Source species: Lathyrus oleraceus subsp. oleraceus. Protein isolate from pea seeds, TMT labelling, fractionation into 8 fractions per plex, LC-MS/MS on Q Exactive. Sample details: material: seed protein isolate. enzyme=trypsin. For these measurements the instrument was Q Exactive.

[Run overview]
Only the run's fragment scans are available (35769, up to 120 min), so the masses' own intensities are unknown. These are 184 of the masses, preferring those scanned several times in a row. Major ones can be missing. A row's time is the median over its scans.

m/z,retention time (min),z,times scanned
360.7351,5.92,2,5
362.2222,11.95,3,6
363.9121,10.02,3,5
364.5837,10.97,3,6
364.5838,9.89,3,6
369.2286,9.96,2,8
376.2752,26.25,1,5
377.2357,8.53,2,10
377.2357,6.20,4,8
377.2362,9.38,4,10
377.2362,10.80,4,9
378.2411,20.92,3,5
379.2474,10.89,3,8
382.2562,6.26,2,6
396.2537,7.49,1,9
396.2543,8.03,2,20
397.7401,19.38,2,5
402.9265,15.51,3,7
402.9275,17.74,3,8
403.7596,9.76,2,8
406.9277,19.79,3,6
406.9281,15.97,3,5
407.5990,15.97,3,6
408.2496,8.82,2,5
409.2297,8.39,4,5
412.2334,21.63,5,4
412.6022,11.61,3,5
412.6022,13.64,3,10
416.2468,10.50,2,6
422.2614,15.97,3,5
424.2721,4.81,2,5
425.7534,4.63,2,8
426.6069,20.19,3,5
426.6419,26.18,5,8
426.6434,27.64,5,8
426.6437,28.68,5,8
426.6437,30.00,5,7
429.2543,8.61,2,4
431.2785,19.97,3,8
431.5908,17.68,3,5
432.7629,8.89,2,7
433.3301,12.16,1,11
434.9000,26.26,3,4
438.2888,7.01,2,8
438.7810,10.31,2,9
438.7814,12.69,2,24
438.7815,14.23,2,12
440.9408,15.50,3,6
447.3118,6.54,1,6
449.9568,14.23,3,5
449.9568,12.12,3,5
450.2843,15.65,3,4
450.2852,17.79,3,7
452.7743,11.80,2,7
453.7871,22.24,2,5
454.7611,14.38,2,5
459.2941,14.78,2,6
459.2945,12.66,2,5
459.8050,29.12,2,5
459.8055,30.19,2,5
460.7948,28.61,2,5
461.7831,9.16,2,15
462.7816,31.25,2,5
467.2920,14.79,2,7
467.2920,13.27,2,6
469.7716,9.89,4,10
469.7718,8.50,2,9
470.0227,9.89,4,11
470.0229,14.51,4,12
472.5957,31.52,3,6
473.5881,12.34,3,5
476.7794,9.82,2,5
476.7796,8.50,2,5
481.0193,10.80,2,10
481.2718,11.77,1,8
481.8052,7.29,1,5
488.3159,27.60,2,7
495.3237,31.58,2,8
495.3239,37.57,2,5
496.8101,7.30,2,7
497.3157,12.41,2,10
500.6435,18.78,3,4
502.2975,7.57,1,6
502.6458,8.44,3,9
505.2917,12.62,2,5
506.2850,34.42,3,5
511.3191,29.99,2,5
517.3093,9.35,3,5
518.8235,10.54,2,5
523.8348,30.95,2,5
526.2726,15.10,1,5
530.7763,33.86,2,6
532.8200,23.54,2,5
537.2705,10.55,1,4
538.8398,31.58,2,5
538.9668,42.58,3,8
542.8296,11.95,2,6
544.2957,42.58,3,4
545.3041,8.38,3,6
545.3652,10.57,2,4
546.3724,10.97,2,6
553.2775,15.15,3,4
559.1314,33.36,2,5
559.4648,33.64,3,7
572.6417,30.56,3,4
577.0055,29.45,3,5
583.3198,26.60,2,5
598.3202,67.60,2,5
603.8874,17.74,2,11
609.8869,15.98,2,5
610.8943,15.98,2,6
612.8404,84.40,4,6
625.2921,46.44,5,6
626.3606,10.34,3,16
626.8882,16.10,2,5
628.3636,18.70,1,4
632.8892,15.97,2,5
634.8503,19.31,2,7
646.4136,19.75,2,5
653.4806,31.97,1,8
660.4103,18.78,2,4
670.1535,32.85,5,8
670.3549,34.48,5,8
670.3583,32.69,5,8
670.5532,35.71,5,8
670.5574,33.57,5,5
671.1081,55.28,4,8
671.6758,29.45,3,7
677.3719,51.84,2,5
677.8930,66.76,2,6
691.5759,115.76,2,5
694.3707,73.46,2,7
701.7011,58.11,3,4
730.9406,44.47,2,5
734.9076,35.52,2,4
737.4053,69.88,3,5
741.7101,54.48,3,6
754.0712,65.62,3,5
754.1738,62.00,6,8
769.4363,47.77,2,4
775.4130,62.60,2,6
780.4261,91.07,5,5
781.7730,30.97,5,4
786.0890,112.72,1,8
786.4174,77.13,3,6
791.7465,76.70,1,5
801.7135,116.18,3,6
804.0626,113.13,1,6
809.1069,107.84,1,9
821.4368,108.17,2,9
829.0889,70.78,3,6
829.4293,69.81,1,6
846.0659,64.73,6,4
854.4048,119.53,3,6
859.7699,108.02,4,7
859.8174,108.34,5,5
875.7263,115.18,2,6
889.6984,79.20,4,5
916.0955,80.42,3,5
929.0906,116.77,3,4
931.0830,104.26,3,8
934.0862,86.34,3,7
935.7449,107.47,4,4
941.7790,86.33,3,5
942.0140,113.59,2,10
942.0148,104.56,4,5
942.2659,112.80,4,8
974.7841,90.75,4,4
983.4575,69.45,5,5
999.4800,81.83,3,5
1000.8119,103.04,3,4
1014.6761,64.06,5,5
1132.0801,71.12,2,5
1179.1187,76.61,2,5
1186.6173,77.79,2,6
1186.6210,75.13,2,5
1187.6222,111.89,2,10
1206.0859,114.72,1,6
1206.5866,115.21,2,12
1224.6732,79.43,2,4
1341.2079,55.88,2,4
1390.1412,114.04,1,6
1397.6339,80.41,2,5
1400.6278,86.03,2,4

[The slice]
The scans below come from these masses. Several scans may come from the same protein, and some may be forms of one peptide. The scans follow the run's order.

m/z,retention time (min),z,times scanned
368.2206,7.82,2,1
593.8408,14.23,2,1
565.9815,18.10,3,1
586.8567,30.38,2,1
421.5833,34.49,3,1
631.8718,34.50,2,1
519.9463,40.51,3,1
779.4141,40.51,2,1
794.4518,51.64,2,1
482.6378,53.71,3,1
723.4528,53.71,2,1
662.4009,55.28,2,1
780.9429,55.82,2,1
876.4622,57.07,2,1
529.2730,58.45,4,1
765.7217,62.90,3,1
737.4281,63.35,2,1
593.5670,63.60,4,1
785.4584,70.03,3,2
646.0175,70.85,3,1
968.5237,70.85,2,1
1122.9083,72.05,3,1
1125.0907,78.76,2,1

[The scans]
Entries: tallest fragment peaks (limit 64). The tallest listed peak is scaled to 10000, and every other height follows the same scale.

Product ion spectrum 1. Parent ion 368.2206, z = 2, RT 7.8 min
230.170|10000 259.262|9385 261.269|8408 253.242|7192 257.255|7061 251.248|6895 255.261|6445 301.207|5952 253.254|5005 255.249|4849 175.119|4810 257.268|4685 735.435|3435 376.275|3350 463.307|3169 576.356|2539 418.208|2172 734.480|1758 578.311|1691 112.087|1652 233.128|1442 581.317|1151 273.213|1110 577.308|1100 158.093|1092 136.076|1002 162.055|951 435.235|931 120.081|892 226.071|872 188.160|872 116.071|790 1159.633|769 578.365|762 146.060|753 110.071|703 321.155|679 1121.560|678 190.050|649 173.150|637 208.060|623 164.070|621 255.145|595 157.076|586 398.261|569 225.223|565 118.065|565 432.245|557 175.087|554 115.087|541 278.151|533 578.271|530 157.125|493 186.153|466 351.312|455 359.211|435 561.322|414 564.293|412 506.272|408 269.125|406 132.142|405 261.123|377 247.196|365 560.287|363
Best candidate: unidentified

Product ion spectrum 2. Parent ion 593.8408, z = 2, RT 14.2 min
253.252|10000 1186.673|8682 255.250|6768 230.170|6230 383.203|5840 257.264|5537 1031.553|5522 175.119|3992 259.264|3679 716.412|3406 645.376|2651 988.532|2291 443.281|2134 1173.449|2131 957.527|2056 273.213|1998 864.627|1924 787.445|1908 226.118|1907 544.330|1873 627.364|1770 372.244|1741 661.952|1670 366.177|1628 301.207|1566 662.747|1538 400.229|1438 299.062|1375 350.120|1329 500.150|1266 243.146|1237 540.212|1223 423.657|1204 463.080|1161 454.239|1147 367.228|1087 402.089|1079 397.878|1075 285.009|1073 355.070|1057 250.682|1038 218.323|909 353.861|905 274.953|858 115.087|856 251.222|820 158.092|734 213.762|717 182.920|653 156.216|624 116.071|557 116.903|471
Best candidate: [TMT6plex]-AAATTAAPQR
Certainty: 99%
Source protein: 3-oxoacyl-[acyl-carrier-protein] synthase I, chloroplastic (KIW84_072307, A0A9D4VL38)
Annotation: 158.092 [y1-NH3], 175.119 [y1], 230.170 [tag ion], 273.213 [a1], 301.207 [b1], 372.244 [b2], 383.203 [y3-NH3], 400.229 [y3], 443.281 [b3], 454.239 [y4-NH3], 544.330 [b4], 627.364 [b5-H2O], 645.376 [b5], 716.412 [b6], 787.445 [b7], 1186.673 [p]

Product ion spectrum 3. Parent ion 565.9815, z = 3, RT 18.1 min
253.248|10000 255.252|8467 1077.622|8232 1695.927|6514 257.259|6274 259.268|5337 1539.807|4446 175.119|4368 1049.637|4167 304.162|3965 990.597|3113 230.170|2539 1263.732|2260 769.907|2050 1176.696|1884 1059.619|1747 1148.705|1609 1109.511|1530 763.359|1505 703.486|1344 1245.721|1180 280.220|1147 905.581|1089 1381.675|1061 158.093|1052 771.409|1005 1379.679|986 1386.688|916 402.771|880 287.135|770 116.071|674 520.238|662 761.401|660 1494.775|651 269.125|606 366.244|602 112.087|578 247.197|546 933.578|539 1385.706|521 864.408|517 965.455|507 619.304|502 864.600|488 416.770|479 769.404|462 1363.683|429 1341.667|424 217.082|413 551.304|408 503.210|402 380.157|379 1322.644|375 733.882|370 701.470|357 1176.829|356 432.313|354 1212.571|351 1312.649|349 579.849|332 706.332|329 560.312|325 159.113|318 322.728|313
Best candidate: [TMT6plex]-K[TMT6plex]GSTTGSVSEER
Certainty: 99%
Source protein: peptidylprolyl isomerase (KIW84_021319, A0A9D4YC02)
Annotation: 112.087 [immonium R-NH3], 158.093 [y1-NH3], 175.119 [y1], 230.170 [tag ion], 287.135 [y2-NH3], 304.162 [y2], 322.728 [b2 2+], 366.244 [b3 2+], 416.770 [b4 2+], 503.210 [y4-NH3], 520.238 [y4], 579.849 [b8-H2O 2+], 619.304 [y5], 703.486 [a3], 706.332 [y6], 763.359 [y7], 864.408 [y8], 905.581 [a5], 933.578 [b5], 965.455 [y9], 990.597 [b6], 1049.637 [a7], 1059.619 [b7-H2O], 1077.622 [b7], 1109.511 [y11], 1148.705 [a8], 1176.696 [b8], 1245.721 [b9-H2O], 1263.732 [b9], 1695.927 [p]

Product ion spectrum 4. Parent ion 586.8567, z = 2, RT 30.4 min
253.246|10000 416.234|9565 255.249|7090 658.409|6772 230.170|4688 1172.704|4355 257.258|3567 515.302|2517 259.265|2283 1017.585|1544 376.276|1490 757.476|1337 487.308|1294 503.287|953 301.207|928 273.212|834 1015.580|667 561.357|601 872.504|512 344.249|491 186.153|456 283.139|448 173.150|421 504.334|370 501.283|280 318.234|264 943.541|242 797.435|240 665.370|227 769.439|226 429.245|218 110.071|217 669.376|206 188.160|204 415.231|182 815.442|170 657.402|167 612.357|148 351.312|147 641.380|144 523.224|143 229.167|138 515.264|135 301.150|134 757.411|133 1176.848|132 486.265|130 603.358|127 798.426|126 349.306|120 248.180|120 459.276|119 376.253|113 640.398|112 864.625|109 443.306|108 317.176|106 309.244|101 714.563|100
Best candidate: [TMT6plex]-ADVPGQK[TMT6plex]
Certainty: 99%
Source protein: ATP synthase subunit O, mitochondrial (KIW84_055786, A0A9D5AKD5)
Annotation: 230.170 [tag ion], 273.212 [a1], 283.139 [internal PGQ], 301.207 [b1], 376.276 [y1], 416.234 [b2], 487.308 [a3], 504.334 [y2], 515.302 [b3], 561.357 [y3], 612.357 [b4], 640.398 [y4-H2O], 641.380 [y4-NH3], 658.409 [y4], 669.376 [b5], 757.476 [y5], 769.439 [a6], 797.435 [b6], 872.504 [y6], 1172.704 [p]

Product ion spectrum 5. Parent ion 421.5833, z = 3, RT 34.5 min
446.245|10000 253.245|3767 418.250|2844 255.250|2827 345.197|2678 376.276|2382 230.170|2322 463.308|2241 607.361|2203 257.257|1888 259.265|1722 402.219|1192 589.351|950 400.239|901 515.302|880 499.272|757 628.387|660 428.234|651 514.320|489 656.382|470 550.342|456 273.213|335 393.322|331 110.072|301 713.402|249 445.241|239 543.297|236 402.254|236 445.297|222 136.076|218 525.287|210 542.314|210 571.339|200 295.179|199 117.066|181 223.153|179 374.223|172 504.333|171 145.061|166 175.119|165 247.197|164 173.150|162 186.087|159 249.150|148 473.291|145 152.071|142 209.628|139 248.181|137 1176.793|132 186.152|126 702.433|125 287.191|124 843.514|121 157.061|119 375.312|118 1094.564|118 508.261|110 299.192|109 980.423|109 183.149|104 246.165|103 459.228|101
Best candidate: [TMT6plex]-DTPLGSSK[TMT6plex]
Certainty: 99%
Source protein: Pectin acetylesterase (KIW84_043262, A0A9D4XHF5)
Annotation: 117.066 [internal GS-CO], 145.061 [internal GS], 223.153 [y2-H2O 2+], 230.170 [tag ion], 295.179 [y4-H2O 2+], 345.197 [b1], 376.276 [y1], 418.250 [a2], 428.234 [b2-H2O], 445.297 [y2-H2O], 446.245 [b2], 463.308 [y2], 515.302 [a3], 525.287 [b3-H2O], 543.297 [b3], 550.342 [y3], 589.351 [y4-H2O], 607.361 [y4], 628.387 [a4], 656.382 [b4], 702.433 [y5-H2O], 713.402 [b5]

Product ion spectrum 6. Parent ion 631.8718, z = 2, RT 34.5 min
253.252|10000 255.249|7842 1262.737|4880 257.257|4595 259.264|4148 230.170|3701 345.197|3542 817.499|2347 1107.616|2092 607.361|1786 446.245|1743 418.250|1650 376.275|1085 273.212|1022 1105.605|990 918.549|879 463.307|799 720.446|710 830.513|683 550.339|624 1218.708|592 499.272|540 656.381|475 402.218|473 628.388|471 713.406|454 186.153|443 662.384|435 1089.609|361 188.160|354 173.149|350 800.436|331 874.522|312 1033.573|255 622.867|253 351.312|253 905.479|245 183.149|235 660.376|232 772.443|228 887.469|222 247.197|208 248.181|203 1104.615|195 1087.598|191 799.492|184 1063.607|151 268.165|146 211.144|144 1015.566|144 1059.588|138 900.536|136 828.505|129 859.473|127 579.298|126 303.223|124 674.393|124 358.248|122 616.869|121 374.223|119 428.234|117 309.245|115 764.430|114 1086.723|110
Same neutral mass as scan 5, at another charge and at about the same time. Recurring here: scan 5's b1, b2, b4, b5, y1, y2, y3 and y4.
Best candidate: [TMT6plex]-DTPLGSSK[TMT6plex]
Certainty: 99%
Source protein: Pectin acetylesterase (KIW84_043262, A0A9D4XHF5)
Annotation: 230.170 [tag ion], 268.165 [internal PLG], 345.197 [b1], 376.275 [y1], 418.250 [a2], 428.234 [b2-H2O], 446.245 [b2], 463.307 [y2], 550.339 [y3], 607.361 [y4], 622.867 [p-H2O 2+], 628.388 [a4], 656.381 [b4], 713.406 [b5], 720.446 [y5], 772.443 [a6], 799.492 [y6-H2O], 800.436 [b6], 817.499 [y6], 859.473 [a7], 887.469 [b7], 900.536 [y7-H2O], 918.549 [y7], 1262.737 [p]

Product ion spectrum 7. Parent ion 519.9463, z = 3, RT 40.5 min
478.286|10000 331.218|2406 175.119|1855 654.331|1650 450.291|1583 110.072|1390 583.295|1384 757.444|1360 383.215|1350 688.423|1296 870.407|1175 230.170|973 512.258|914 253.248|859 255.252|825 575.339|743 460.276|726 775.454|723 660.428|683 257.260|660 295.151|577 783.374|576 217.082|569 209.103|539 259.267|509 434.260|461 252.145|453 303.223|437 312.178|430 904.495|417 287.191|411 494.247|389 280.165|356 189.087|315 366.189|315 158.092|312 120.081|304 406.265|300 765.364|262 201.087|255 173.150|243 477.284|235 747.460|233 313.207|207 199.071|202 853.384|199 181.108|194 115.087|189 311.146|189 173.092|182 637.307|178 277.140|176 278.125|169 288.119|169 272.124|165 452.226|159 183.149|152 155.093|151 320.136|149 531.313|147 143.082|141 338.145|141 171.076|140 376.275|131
Best candidate: [TMT6plex]-TFPLSEAAEAHR
Certainty: 99%
Source protein: Enoyl reductase (ER) domain-containing protein (KIW84_015518, A0A9D5BR15)
Annotation: 110.072 [immonium H], 115.087 [internal AA-CO], 120.081 [immonium F], 143.082 [internal AA], 158.092 [y1-NH3], 173.092 [internal EA-CO], 175.119 [y1], 181.108 [internal AH-CO], 189.087 [internal SE-CO], 199.071 [internal SE-H2O], 201.087 [internal EA], 209.103 [internal AH], 217.082 [internal SE], 230.170 [tag ion], 272.124 [internal EAA], 288.119 [internal SEA], 295.151 [y2-NH3], 303.223 [a1], 312.178 [y2], 320.136 [internal EAH-H2O], 331.218 [b1], 338.145 [internal EAH], 366.189 [y3-NH3], 383.215 [y3], 450.291 [a2], 460.276 [b2-H2O], 478.286 [b2], 494.247 [y4-H2O], 512.258 [y4], 575.339 [b3], 583.295 [y5], 637.307 [y6-NH3], 654.331 [y6], 660.428 [a4], 688.423 [b4], 747.460 [a5], 757.444 [b5-H2O], 765.364 [y7-H2O], 775.454 [b5], 783.374 [y7], 853.384 [y8-NH3], 870.407 [y8], 904.495 [b6]

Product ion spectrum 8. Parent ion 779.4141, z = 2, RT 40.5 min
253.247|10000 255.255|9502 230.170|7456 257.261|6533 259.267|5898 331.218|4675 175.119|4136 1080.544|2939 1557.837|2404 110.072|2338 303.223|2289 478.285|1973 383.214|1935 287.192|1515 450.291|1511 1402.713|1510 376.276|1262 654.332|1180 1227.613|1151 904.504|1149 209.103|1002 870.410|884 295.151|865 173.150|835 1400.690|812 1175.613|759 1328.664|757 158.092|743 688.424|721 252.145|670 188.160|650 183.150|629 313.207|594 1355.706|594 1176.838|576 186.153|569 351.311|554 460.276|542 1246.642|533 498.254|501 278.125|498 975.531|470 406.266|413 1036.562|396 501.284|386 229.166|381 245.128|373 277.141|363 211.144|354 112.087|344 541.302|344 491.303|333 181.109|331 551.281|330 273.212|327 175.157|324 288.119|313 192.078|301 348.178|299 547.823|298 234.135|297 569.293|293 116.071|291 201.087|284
The same neutral mass as scan 7, at another charge and at about the same time. Recurring here: that scan's b1, b2, b4, b6, y1, y3, y6 and y8.
Best candidate: [TMT6plex]-TFPLSEAAEAHR
Certainty: 99%
Source protein: Enoyl reductase (ER) domain-containing protein (KIW84_015518, A0A9D5BR15)
Annotation: 110.072 [immonium H], 112.087 [immonium R-NH3], 158.092 [y1-NH3], 175.119 [y1], 230.170 [tag ion], 288.119 [internal SEA], 295.151 [y2-NH3], 303.223 [a1], 331.218 [b1], 383.214 [y3], 450.291 [a2], 460.276 [b2-H2O], 478.285 [b2], 498.254 [internal PLSEA], 569.293 [internal PLSEAA], 654.332 [y6], 688.424 [b4], 870.410 [y8], 904.504 [b6], 975.531 [b7], 1080.544 [y10], 1175.613 [b9], 1227.613 [y11], 1246.642 [b10]

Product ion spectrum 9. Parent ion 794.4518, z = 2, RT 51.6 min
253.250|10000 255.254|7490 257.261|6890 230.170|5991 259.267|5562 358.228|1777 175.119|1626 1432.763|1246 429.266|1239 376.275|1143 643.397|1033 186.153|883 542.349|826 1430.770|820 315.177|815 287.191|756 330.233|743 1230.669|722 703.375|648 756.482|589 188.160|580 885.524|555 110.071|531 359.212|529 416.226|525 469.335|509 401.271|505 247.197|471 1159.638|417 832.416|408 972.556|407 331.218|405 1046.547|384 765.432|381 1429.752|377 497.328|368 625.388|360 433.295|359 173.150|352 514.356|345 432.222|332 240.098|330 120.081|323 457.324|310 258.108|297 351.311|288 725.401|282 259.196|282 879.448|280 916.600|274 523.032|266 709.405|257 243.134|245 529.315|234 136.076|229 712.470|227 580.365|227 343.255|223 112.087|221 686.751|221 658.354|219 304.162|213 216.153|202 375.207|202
Best candidate: [TMT6plex]-QALTLESAIQER
Certainty: 99%
Source protein: Mitochondrial fission 1 protein (KIW84_020528, A0A9D5B7G4)
Annotation: 112.087 [immonium R-NH3], 175.119 [y1], 230.170 [tag ion], 304.162 [y2], 330.233 [a1], 358.228 [b1], 401.271 [a2], 429.266 [b2], 432.222 [y3], 514.356 [a3], 542.349 [b3], 625.388 [b4-H2O], 643.397 [b4], 703.375 [y6], 756.482 [b5], 832.416 [y7], 885.524 [b6], 972.556 [b7], 1046.547 [y9], 1159.638 [y10], 1230.669 [y11]

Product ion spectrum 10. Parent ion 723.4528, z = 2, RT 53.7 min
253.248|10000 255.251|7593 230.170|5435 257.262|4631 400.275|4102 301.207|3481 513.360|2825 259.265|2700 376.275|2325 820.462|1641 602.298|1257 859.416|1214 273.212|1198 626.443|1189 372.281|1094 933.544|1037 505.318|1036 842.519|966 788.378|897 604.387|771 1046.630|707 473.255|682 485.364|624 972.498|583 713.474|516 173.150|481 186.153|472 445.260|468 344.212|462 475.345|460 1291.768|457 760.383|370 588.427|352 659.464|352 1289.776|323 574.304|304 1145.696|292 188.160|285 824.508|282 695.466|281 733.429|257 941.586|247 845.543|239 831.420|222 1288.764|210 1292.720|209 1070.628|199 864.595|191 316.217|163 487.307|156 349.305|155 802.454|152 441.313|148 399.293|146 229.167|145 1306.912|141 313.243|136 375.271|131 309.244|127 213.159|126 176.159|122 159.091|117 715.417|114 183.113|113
Best candidate: [TMT6plex]-AVIISEVEK[TMT6plex]
Certainty: 99%
Source protein: Enoyl reductase (ER) domain-containing protein (KIW84_015518, A0A9D5BR15)
Annotation: 230.170 [tag ion], 273.212 [a1], 301.207 [b1], 372.281 [a2], 376.275 [y1], 400.275 [b2], 485.364 [a3], 487.307 [y2-H2O], 505.318 [y2], 513.360 [b3], 604.387 [y3], 626.443 [b4], 695.466 [b5-H2O], 713.474 [b5], 715.417 [y4-H2O], 733.429 [y4], 802.454 [y5-H2O], 820.462 [y5], 824.508 [b6-H2O], 842.519 [b6], 933.544 [y6], 941.586 [b7], 1046.630 [y7], 1070.628 [b8], 1145.696 [y8]
Probably co-isolated: [TMT6plex]-NEEWALVK[TMT6plex] [z=2] - 473.255 [b2], 475.345 [y2], 588.427 [y3], 602.298 [b3], 659.464 [y4], 788.378 [b4], 845.543 [y5], 859.416 [b5], 972.498 [b6]

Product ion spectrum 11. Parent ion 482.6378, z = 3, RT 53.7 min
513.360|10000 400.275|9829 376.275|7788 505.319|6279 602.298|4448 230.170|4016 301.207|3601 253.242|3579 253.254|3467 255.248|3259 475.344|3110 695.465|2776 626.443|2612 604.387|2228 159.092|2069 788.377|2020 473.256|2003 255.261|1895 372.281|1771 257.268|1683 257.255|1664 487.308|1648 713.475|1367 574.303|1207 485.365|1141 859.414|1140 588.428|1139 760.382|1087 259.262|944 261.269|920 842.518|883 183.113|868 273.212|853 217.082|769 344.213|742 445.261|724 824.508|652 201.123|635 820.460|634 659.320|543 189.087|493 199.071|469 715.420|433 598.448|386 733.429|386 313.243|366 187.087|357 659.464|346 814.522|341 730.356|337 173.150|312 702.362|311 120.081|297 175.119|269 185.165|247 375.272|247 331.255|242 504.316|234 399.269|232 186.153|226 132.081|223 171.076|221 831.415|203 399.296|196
Same neutral mass as scan 10, in a different charge state and at about the same time. The peaks in common include scan 10's b4, b5, b6, y1, y2, y3, y4 and y5.
Best candidate: [TMT6plex]-AVIISEVEK[TMT6plex]
Certainty: 99%
Source protein: Enoyl reductase (ER) domain-containing protein (KIW84_015518, A0A9D5BR15)
Annotation: 183.113 [internal IS-H2O], 189.087 [internal SE-CO], 199.071 [internal SE-H2O], 201.123 [internal IS], 217.082 [internal SE], 230.170 [tag ion], 273.212 [a1], 301.207 [b1], 372.281 [a2], 376.275 [y1], 400.275 [b2], 485.365 [a3], 487.308 [y2-H2O], 505.319 [y2], 513.360 [b3], 598.448 [a4], 604.387 [y3], 626.443 [b4], 695.465 [b5-H2O], 713.475 [b5], 715.420 [y4-H2O], 733.429 [y4], 814.522 [a6], 820.460 [y5], 824.508 [b6-H2O], 842.518 [b6]
Probably co-isolated: [TMT6plex]-NEEWALVK[TMT6plex] [z=3] - 473.256 [b2], 475.344 [y2], 588.428 [y3], 602.298 [b3], 659.464 [y4], 788.377 [b4], 859.414 [b5]

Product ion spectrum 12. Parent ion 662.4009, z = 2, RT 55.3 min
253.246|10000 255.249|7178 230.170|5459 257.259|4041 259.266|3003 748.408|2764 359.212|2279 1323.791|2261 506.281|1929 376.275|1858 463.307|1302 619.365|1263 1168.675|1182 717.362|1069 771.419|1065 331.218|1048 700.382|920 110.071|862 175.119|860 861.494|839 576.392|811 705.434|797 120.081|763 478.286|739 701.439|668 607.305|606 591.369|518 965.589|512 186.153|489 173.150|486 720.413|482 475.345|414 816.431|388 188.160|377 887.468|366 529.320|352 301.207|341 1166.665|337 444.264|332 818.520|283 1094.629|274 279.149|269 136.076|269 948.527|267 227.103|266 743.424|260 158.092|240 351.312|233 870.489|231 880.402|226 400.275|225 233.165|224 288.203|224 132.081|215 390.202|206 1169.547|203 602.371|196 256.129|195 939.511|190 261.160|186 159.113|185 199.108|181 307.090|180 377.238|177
Best candidate: [TMT6plex]-EFIEISK[TMT6plex]
Certainty: 98%
Source protein: phosphoenolpyruvate carboxylase (KIW84_044165, A0A9D5ASN8)
Annotation: 120.081 [immonium F], 230.170 [tag ion], 331.218 [a1], 359.212 [b1], 376.275 [y1], 390.202 [internal FIE], 463.307 [y2], 478.286 [a2], 506.281 [b2], 576.392 [y3], 591.369 [a3], 619.365 [b3], 705.434 [y4], 720.413 [a4], 748.408 [b4], 818.520 [y5], 861.494 [b5], 948.527 [b6], 965.589 [y6], 1323.791 [p]

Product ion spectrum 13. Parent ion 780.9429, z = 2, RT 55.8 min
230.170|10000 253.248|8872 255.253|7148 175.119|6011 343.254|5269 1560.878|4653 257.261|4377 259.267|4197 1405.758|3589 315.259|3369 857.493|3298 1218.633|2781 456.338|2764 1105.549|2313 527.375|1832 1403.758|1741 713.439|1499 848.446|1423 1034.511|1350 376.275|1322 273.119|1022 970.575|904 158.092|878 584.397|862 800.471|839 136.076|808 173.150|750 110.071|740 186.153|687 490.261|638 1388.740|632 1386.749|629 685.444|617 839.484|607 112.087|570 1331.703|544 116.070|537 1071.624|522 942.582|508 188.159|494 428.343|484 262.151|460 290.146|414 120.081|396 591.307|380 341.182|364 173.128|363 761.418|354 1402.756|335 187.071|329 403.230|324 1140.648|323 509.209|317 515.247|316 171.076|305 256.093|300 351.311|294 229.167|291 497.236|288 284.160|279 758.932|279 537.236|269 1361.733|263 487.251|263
Best candidate: [TMT6plex]-LLAGESGITSIDR
Certainty: 99%
Source protein: 3-oxoacyl-[acyl-carrier-protein] synthase I, chloroplastic (KIW84_072307, A0A9D4VL38)
Annotation: 112.087 [immonium R-NH3], 158.092 [y1-NH3], 175.119 [y1], 187.071 [internal GE], 230.170 [tag ion], 273.119 [y2-NH3], 290.146 [y2], 315.259 [a1], 343.254 [b1], 403.230 [y3], 428.343 [a2], 456.338 [b2], 490.261 [y4], 527.375 [b3], 584.397 [b4], 591.307 [y5], 685.444 [a5], 713.439 [b5], 761.418 [y7], 800.471 [b6], 839.484 [b7-H2O], 848.446 [y8], 857.493 [b7], 942.582 [a8], 970.575 [b8], 1034.511 [y10], 1071.624 [b9], 1105.549 [y11], 1140.648 [b10-H2O], 1218.633 [y12], 1560.878 [p]

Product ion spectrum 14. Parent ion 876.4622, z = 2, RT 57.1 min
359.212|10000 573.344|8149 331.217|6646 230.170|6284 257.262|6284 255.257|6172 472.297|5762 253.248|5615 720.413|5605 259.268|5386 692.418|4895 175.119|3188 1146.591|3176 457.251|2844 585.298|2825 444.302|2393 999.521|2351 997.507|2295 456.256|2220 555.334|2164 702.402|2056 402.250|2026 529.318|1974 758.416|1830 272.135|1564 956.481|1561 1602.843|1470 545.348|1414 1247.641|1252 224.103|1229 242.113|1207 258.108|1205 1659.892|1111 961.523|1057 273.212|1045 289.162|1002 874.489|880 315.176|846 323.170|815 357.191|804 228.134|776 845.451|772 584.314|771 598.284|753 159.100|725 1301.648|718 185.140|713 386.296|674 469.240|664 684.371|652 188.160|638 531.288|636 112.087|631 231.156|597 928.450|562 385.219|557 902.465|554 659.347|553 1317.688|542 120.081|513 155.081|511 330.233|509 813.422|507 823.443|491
Best candidate: [+229.1629]-EIGGC[+45.9877]GSSVLELRR selected as M+1
Certainty: 70%
Lower-ranked matches: something else (30%)
Source protein: Uncharacterized protein (KIW84_040149, A0A9D4X6Q3), if the peptide is right
Annotation: 112.087 [immonium R-NH3], 175.119 [y1], 228.134 [internal IGG], 230.170 [tag ion], 331.217 [y2], 359.212 [b1], 444.302 [y3], 472.297 [b2], 529.318 [b3], 555.334 [y4-H2O], 573.344 [y4]

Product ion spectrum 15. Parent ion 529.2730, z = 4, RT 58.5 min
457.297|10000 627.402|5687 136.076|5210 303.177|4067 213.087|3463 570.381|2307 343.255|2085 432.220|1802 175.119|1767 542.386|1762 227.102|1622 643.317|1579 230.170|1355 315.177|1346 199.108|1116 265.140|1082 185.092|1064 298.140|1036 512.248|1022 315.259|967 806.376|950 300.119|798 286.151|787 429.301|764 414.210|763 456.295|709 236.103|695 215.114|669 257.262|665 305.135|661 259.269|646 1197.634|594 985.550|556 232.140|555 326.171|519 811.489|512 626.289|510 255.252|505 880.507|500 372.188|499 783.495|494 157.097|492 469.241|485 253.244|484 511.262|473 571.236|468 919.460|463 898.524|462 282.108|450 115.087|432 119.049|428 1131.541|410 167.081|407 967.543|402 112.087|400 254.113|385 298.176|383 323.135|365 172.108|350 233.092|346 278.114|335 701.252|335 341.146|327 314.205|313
Best candidate: [+229.1629]-LNIGRTC[+45.9877]PGLEPHFER
Certainty: 90%
Source protein: Uncharacterized protein (KIW84_041062, A0A9D5ARM6)
Annotation: 112.087 [immonium R-NH3], 175.119 [y1], 230.170 [tag ion], 286.151 [y2-H2O], 315.177 [internal GRT], 315.259 [a1], 343.255 [b1], 429.301 [a2], 457.297 [b2], 542.386 [a3], 570.381 [b3], 627.402 [b4]

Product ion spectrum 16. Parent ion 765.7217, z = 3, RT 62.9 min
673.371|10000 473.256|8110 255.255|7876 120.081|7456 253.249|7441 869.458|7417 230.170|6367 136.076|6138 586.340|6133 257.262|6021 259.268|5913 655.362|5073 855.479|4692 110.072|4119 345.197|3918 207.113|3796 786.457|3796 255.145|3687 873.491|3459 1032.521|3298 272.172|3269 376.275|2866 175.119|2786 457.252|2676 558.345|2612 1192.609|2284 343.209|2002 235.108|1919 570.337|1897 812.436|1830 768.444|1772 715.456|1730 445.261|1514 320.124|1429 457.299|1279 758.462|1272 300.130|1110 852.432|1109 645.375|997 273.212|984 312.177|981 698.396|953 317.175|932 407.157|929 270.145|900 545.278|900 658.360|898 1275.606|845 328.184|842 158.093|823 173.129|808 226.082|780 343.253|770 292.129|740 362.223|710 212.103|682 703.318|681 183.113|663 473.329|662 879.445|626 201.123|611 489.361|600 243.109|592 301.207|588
Best candidate: [TMT6plex]-DQISISFGDAYGNQINAPR
Certainty: 99%
Source protein: Embryo-specific protein ATS3B (KIW84_065497, A0A9D4WD52)
Annotation: 120.081 [immonium F], 136.076 [immonium Y], 158.093 [y1-NH3], 173.129 [internal IS-CO], 175.119 [y1], 183.113 [internal IS-H2O], 201.123 [internal IS], 207.113 [internal SF-CO], 230.170 [tag ion], 235.108 [internal SF], 243.109 [internal NQ], 255.145 [y2-NH3], 272.172 [y2], 292.129 [internal SFG], 300.130 [internal GNQ], 320.124 [internal FGD], 343.209 [y3], 345.197 [b1], 407.157 [internal SFGD], 445.261 [a2], 457.252 [y4], 473.256 [b2], 558.345 [a3], 570.337 [y5], 586.340 [b3], 645.375 [a4], 655.362 [b4-H2O], 673.371 [b4], 698.396 [y6], 758.462 [a5], 768.444 [b5-H2O], 786.457 [b5], 812.436 [y7], 852.432 [y8-NH3], 855.479 [b6-H2O], 869.458 [y8], 873.491 [b6], 1032.521 [y9], 1192.609 [b9], 1275.606 [y12]

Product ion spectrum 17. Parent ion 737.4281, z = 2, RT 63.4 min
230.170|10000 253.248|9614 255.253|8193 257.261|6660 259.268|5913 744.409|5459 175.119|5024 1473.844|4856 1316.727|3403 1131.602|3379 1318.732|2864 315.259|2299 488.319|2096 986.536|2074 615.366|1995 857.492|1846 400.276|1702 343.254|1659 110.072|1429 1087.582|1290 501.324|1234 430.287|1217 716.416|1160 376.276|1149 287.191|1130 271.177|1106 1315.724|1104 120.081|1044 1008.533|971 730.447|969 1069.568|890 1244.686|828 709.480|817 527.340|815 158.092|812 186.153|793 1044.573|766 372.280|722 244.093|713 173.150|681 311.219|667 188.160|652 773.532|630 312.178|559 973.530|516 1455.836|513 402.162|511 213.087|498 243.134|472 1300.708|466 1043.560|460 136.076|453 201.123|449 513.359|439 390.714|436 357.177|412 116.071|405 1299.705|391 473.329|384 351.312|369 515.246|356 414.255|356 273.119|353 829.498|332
Best candidate: [TMT6plex]-ISANELETVLR
Certainty: 99%
Source protein: EF-hand domain-containing protein (KIW84_010825, A0A9D4YKZ0)
Annotation: 158.092 [y1-NH3], 175.119 [y1], 230.170 [tag ion], 271.177 [y2-NH3], 273.119 [internal SAN], 315.259 [a1], 343.254 [b1], 357.177 [internal NEL], 402.162 [internal SANE], 430.287 [b2], 473.329 [a3], 488.319 [y4], 501.324 [b3], 615.366 [b4], 716.416 [a5], 730.447 [y6], 744.409 [b5], 829.498 [a6], 857.492 [b6], 973.530 [y8], 986.536 [b7], 1044.573 [y9], 1069.568 [b8-H2O], 1087.582 [b8], 1131.602 [y10], 1473.844 [p]

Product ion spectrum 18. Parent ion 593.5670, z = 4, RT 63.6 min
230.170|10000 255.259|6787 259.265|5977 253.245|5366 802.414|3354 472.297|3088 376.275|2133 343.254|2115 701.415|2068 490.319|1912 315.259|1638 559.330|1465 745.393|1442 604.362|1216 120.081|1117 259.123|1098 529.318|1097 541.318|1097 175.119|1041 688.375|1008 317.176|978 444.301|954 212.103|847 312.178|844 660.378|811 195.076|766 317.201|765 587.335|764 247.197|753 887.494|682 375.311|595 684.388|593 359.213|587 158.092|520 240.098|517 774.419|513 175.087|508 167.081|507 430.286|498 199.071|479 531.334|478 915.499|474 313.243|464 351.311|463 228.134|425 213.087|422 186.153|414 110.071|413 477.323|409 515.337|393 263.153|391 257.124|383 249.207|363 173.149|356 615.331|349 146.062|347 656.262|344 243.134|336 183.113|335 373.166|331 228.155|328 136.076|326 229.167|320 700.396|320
Best candidate: unassigned

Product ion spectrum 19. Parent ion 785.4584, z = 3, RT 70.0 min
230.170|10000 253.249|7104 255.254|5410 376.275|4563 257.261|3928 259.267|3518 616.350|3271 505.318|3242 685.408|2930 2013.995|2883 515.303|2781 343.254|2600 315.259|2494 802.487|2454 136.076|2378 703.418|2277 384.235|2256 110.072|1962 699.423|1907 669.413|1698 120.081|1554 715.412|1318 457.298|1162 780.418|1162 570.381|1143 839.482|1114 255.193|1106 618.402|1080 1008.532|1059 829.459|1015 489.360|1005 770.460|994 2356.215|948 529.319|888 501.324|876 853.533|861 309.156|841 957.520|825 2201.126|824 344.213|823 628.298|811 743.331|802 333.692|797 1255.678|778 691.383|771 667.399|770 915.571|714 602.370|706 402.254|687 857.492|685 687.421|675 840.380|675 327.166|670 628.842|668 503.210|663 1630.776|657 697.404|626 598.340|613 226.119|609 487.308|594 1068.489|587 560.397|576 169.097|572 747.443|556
Best candidate: [TMT6plex]-ATVTTVIALPPEEENALK[TMT6plex]
Certainty: 99%
Source protein: ATP synthase subunit O, mitochondrial (KIW84_055786, A0A9D5AKD5)
Annotation: 230.170 [tag ion], 376.275 [y1], 402.254 [b2], 489.360 [y2], 501.324 [b3], 560.397 [y3], 602.370 [b4], 685.408 [b5-H2O], 703.418 [b5], 802.487 [b6], 915.571 [b7], 1255.678 [y9]

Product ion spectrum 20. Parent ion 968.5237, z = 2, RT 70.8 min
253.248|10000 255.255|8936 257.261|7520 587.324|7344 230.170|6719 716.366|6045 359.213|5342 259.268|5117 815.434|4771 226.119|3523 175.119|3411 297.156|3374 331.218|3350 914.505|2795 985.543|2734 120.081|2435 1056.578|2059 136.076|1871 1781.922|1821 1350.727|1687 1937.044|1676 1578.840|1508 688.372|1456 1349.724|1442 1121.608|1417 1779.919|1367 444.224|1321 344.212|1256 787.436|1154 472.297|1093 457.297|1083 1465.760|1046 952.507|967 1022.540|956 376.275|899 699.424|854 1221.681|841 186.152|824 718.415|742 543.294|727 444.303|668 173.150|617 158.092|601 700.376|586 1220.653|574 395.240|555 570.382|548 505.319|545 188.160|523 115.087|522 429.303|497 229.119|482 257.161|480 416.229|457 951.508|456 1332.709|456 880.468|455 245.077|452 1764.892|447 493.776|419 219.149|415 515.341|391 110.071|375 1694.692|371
Best candidate: [TMT6plex]-ELDEVVAAYPQAFVR
Certainty: 99%
Source protein: Ribulose bisphosphate carboxylase small subunit, chloroplastic 3 (RBCS.3A, P07689) (or a close relative)
Annotation: 120.081 [immonium F], 136.076 [immonium Y], 158.092 [y1-NH3], 175.119 [y1], 226.119 [internal PQ], 229.119 [internal LD], 230.170 [tag ion], 245.077 [internal DE], 257.161 [y2-NH3], 297.156 [internal PQA], 331.218 [a1], 359.213 [b1], 444.224 [internal PQAF], 444.303 [a2], 472.297 [b2], 543.294 [internal PQAFV], 587.324 [b3], 688.372 [a4], 700.376 [y6-NH3], 716.366 [b4], 787.436 [a5], 815.434 [b5], 880.468 [y7], 914.505 [b6], 951.508 [y8], 985.543 [b7], 1022.540 [y9], 1056.578 [b8], 1121.608 [y10], 1349.724 [y12], 1350.727 [y12 isotope]

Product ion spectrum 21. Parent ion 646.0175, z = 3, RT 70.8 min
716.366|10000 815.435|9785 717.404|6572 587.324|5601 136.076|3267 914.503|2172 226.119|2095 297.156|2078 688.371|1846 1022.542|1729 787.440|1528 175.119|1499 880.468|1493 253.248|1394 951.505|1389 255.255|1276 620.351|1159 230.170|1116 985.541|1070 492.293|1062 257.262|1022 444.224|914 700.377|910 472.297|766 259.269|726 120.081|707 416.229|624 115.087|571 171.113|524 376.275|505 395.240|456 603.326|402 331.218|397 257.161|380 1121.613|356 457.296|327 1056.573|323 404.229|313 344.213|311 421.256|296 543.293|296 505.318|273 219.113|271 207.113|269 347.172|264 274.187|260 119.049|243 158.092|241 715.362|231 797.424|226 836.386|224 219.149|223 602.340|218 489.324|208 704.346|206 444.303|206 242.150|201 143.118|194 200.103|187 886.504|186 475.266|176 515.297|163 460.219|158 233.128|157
The same neutral mass as scan 20, at another charge and at about the same time. Shared peaks include scan 20's b6, b7, b8, y1, y7, y8, y9 and y10.
Best candidate: [TMT6plex]-ELDEVVAAYPQAFVR
Certainty: 99%
Source protein: Ribulose bisphosphate carboxylase small subunit, chloroplastic 3 (RBCS.3A, P07689) (or a close relative)
Annotation: 120.081 [immonium F], 136.076 [immonium Y], 143.118 [internal VA-CO], 158.092 [y1-NH3], 171.113 [internal VA], 175.119 [y1], 200.103 [internal QA], 219.113 [internal AF], 226.119 [internal PQ], 230.170 [tag ion], 242.150 [internal VAA], 257.161 [y2-NH3], 274.187 [y2], 297.156 [internal PQA], 331.218 [a1], 347.172 [internal QAF], 404.229 [y3-NH3], 421.256 [y3], 444.224 [internal PQAF], 444.303 [a2], 460.219 [internal AYPQ], 472.297 [b2], 475.266 [y4-NH3], 492.293 [y4], 543.293 [internal PQAFV], 587.324 [b3], 603.326 [y5-NH3], 620.351 [y5], 688.371 [a4], 700.377 [y6-NH3], 716.366 [b4], 717.404 [y6], 787.440 [a5], 797.424 [b5-H2O], 815.435 [b5], 880.468 [y7], 886.504 [a6], 914.503 [b6], 951.505 [y8], 985.541 [b7], 1022.542 [y9], 1056.573 [b8], 1121.613 [y10]

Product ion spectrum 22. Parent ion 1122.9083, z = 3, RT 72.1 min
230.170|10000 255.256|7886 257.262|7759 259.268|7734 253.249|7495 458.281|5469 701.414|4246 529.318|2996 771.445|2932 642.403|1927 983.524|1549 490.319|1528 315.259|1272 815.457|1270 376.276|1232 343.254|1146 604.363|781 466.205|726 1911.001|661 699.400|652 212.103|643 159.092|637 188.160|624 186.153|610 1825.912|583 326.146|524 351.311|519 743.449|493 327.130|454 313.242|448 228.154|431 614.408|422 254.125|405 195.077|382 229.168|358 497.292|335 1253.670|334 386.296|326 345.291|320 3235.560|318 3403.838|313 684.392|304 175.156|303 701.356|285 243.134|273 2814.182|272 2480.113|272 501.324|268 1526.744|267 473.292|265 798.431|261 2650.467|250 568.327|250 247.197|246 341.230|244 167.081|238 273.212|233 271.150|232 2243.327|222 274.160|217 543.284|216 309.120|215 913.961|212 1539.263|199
Best candidate: no peptide assigned

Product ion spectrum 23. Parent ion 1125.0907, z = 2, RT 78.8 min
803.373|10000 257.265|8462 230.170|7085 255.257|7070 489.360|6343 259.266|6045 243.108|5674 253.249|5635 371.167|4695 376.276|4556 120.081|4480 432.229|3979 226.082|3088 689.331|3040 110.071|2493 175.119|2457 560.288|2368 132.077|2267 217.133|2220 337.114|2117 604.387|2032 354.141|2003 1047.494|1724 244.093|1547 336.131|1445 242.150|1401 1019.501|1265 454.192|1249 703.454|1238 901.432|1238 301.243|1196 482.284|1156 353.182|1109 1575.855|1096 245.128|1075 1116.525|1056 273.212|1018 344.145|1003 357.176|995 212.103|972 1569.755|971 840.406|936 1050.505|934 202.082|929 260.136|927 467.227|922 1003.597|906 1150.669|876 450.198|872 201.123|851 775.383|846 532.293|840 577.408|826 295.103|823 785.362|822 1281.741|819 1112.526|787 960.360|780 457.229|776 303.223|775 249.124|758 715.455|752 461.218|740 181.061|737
Best candidate: unassigned
A peptide near this m/z would explain some peaks: [TMT6plex]-SDQENPFIFESNQFQTLFENENGHIR [z=3] - 175.119 [y1], 432.229 [b2], 482.284 [y4], 560.288 [b3], 689.331 [b4], 803.373 [b5], 1047.494 [b7]

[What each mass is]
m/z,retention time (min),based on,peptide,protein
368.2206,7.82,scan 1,unknown,-
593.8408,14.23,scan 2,[TMT6plex]-AAATTAAPQR,"3-oxoacyl-[acyl-carrier-protein] synthase I, chloroplastic (A0A9D4VL38)"
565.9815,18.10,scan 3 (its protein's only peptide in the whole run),[TMT6plex]-K[TMT6plex]GSTTGSVSEER,peptidylprolyl isomerase (A0A9D4YC02) (rests on one peptide)
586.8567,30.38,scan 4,[TMT6plex]-ADVPGQK[TMT6plex],"ATP synthase subunit O, mitochondrial (A0A9D5AKD5)"
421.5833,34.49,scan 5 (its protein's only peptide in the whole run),[TMT6plex]-DTPLGSSK[TMT6plex],Pectin acetylesterase (A0A9D4XHF5) (rests on one peptide)
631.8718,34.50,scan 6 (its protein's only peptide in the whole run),[TMT6plex]-DTPLGSSK[TMT6plex],Pectin acetylesterase (A0A9D4XHF5) (rests on one peptide)
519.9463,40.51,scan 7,[TMT6plex]-TFPLSEAAEAHR,Enoyl reductase (ER) domain-containing protein (A0A9D5BR15)
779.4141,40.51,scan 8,[TMT6plex]-TFPLSEAAEAHR,Enoyl reductase (ER) domain-containing protein (A0A9D5BR15)
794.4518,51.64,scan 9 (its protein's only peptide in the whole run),[TMT6plex]-QALTLESAIQER,Mitochondrial fission 1 protein (A0A9D5B7G4) (rests on one peptide)
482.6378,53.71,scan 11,[TMT6plex]-AVIISEVEK[TMT6plex],Enoyl reductase (ER) domain-containing protein (A0A9D5BR15)
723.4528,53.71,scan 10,[TMT6plex]-AVIISEVEK[TMT6plex],Enoyl reductase (ER) domain-containing protein (A0A9D5BR15)
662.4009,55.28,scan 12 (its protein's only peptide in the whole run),[TMT6plex]-EFIEISK[TMT6plex],phosphoenolpyruvate carboxylase (A0A9D5ASN8) (rests on one peptide)
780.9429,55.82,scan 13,[TMT6plex]-LLAGESGITSIDR,"3-oxoacyl-[acyl-carrier-protein] synthase I, chloroplastic (A0A9D4VL38)"
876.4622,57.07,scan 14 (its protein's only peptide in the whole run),[+229.1629]-EIGGC[+45.9877]GSSVLELRR selected as M+1 (uncertain),"Uncharacterized protein (A0A9D4X6Q3), if the peptide is right (rests on one peptide)"
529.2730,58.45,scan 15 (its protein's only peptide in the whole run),[+229.1629]-LNIGRTC[+45.9877]PGLEPHFER,Uncharacterized protein (A0A9D5ARM6) (rests on one peptide)
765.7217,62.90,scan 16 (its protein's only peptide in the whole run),[TMT6plex]-DQISISFGDAYGNQINAPR,Embryo-specific protein ATS3B (A0A9D4WD52) (rests on one peptide)
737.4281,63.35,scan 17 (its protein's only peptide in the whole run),[TMT6plex]-ISANELETVLR,EF-hand domain-containing protein (A0A9D4YKZ0) (rests on one peptide)
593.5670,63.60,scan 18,unknown,-
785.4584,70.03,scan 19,[TMT6plex]-ATVTTVIALPPEEENALK[TMT6plex],"ATP synthase subunit O, mitochondrial (A0A9D5AKD5)"
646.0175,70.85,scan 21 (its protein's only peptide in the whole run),[TMT6plex]-ELDEVVAAYPQAFVR,RBCS.3A (or a close relative) (rests on one peptide)
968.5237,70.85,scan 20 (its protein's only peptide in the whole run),[TMT6plex]-ELDEVVAAYPQAFVR,RBCS.3A (or a close relative) (rests on one peptide)
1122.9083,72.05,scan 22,unknown,-
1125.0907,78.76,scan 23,unknown,-

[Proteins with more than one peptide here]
- Scans 2 and 13: 2 peptides of 3-oxoacyl-[acyl-carrier-protein] synthase I, chloroplastic (KIW84_072307, A0A9D4VL38). These scans cover residues 62-71 and 101-113 of its 489 residues.
- Scans 4 and 19: 2 peptides of ATP synthase subunit O, mitochondrial (KIW84_055786, A0A9D5AKD5). These scans cover residues 44-50 and 168-185 of its 244 residues.
- Scans 7, 8, 10 and 11: 2 peptides of Enoyl reductase (ER) domain-containing protein (KIW84_015518, A0A9D5BR15). These scans cover residues 292-300 and 318-329 of its 344 residues.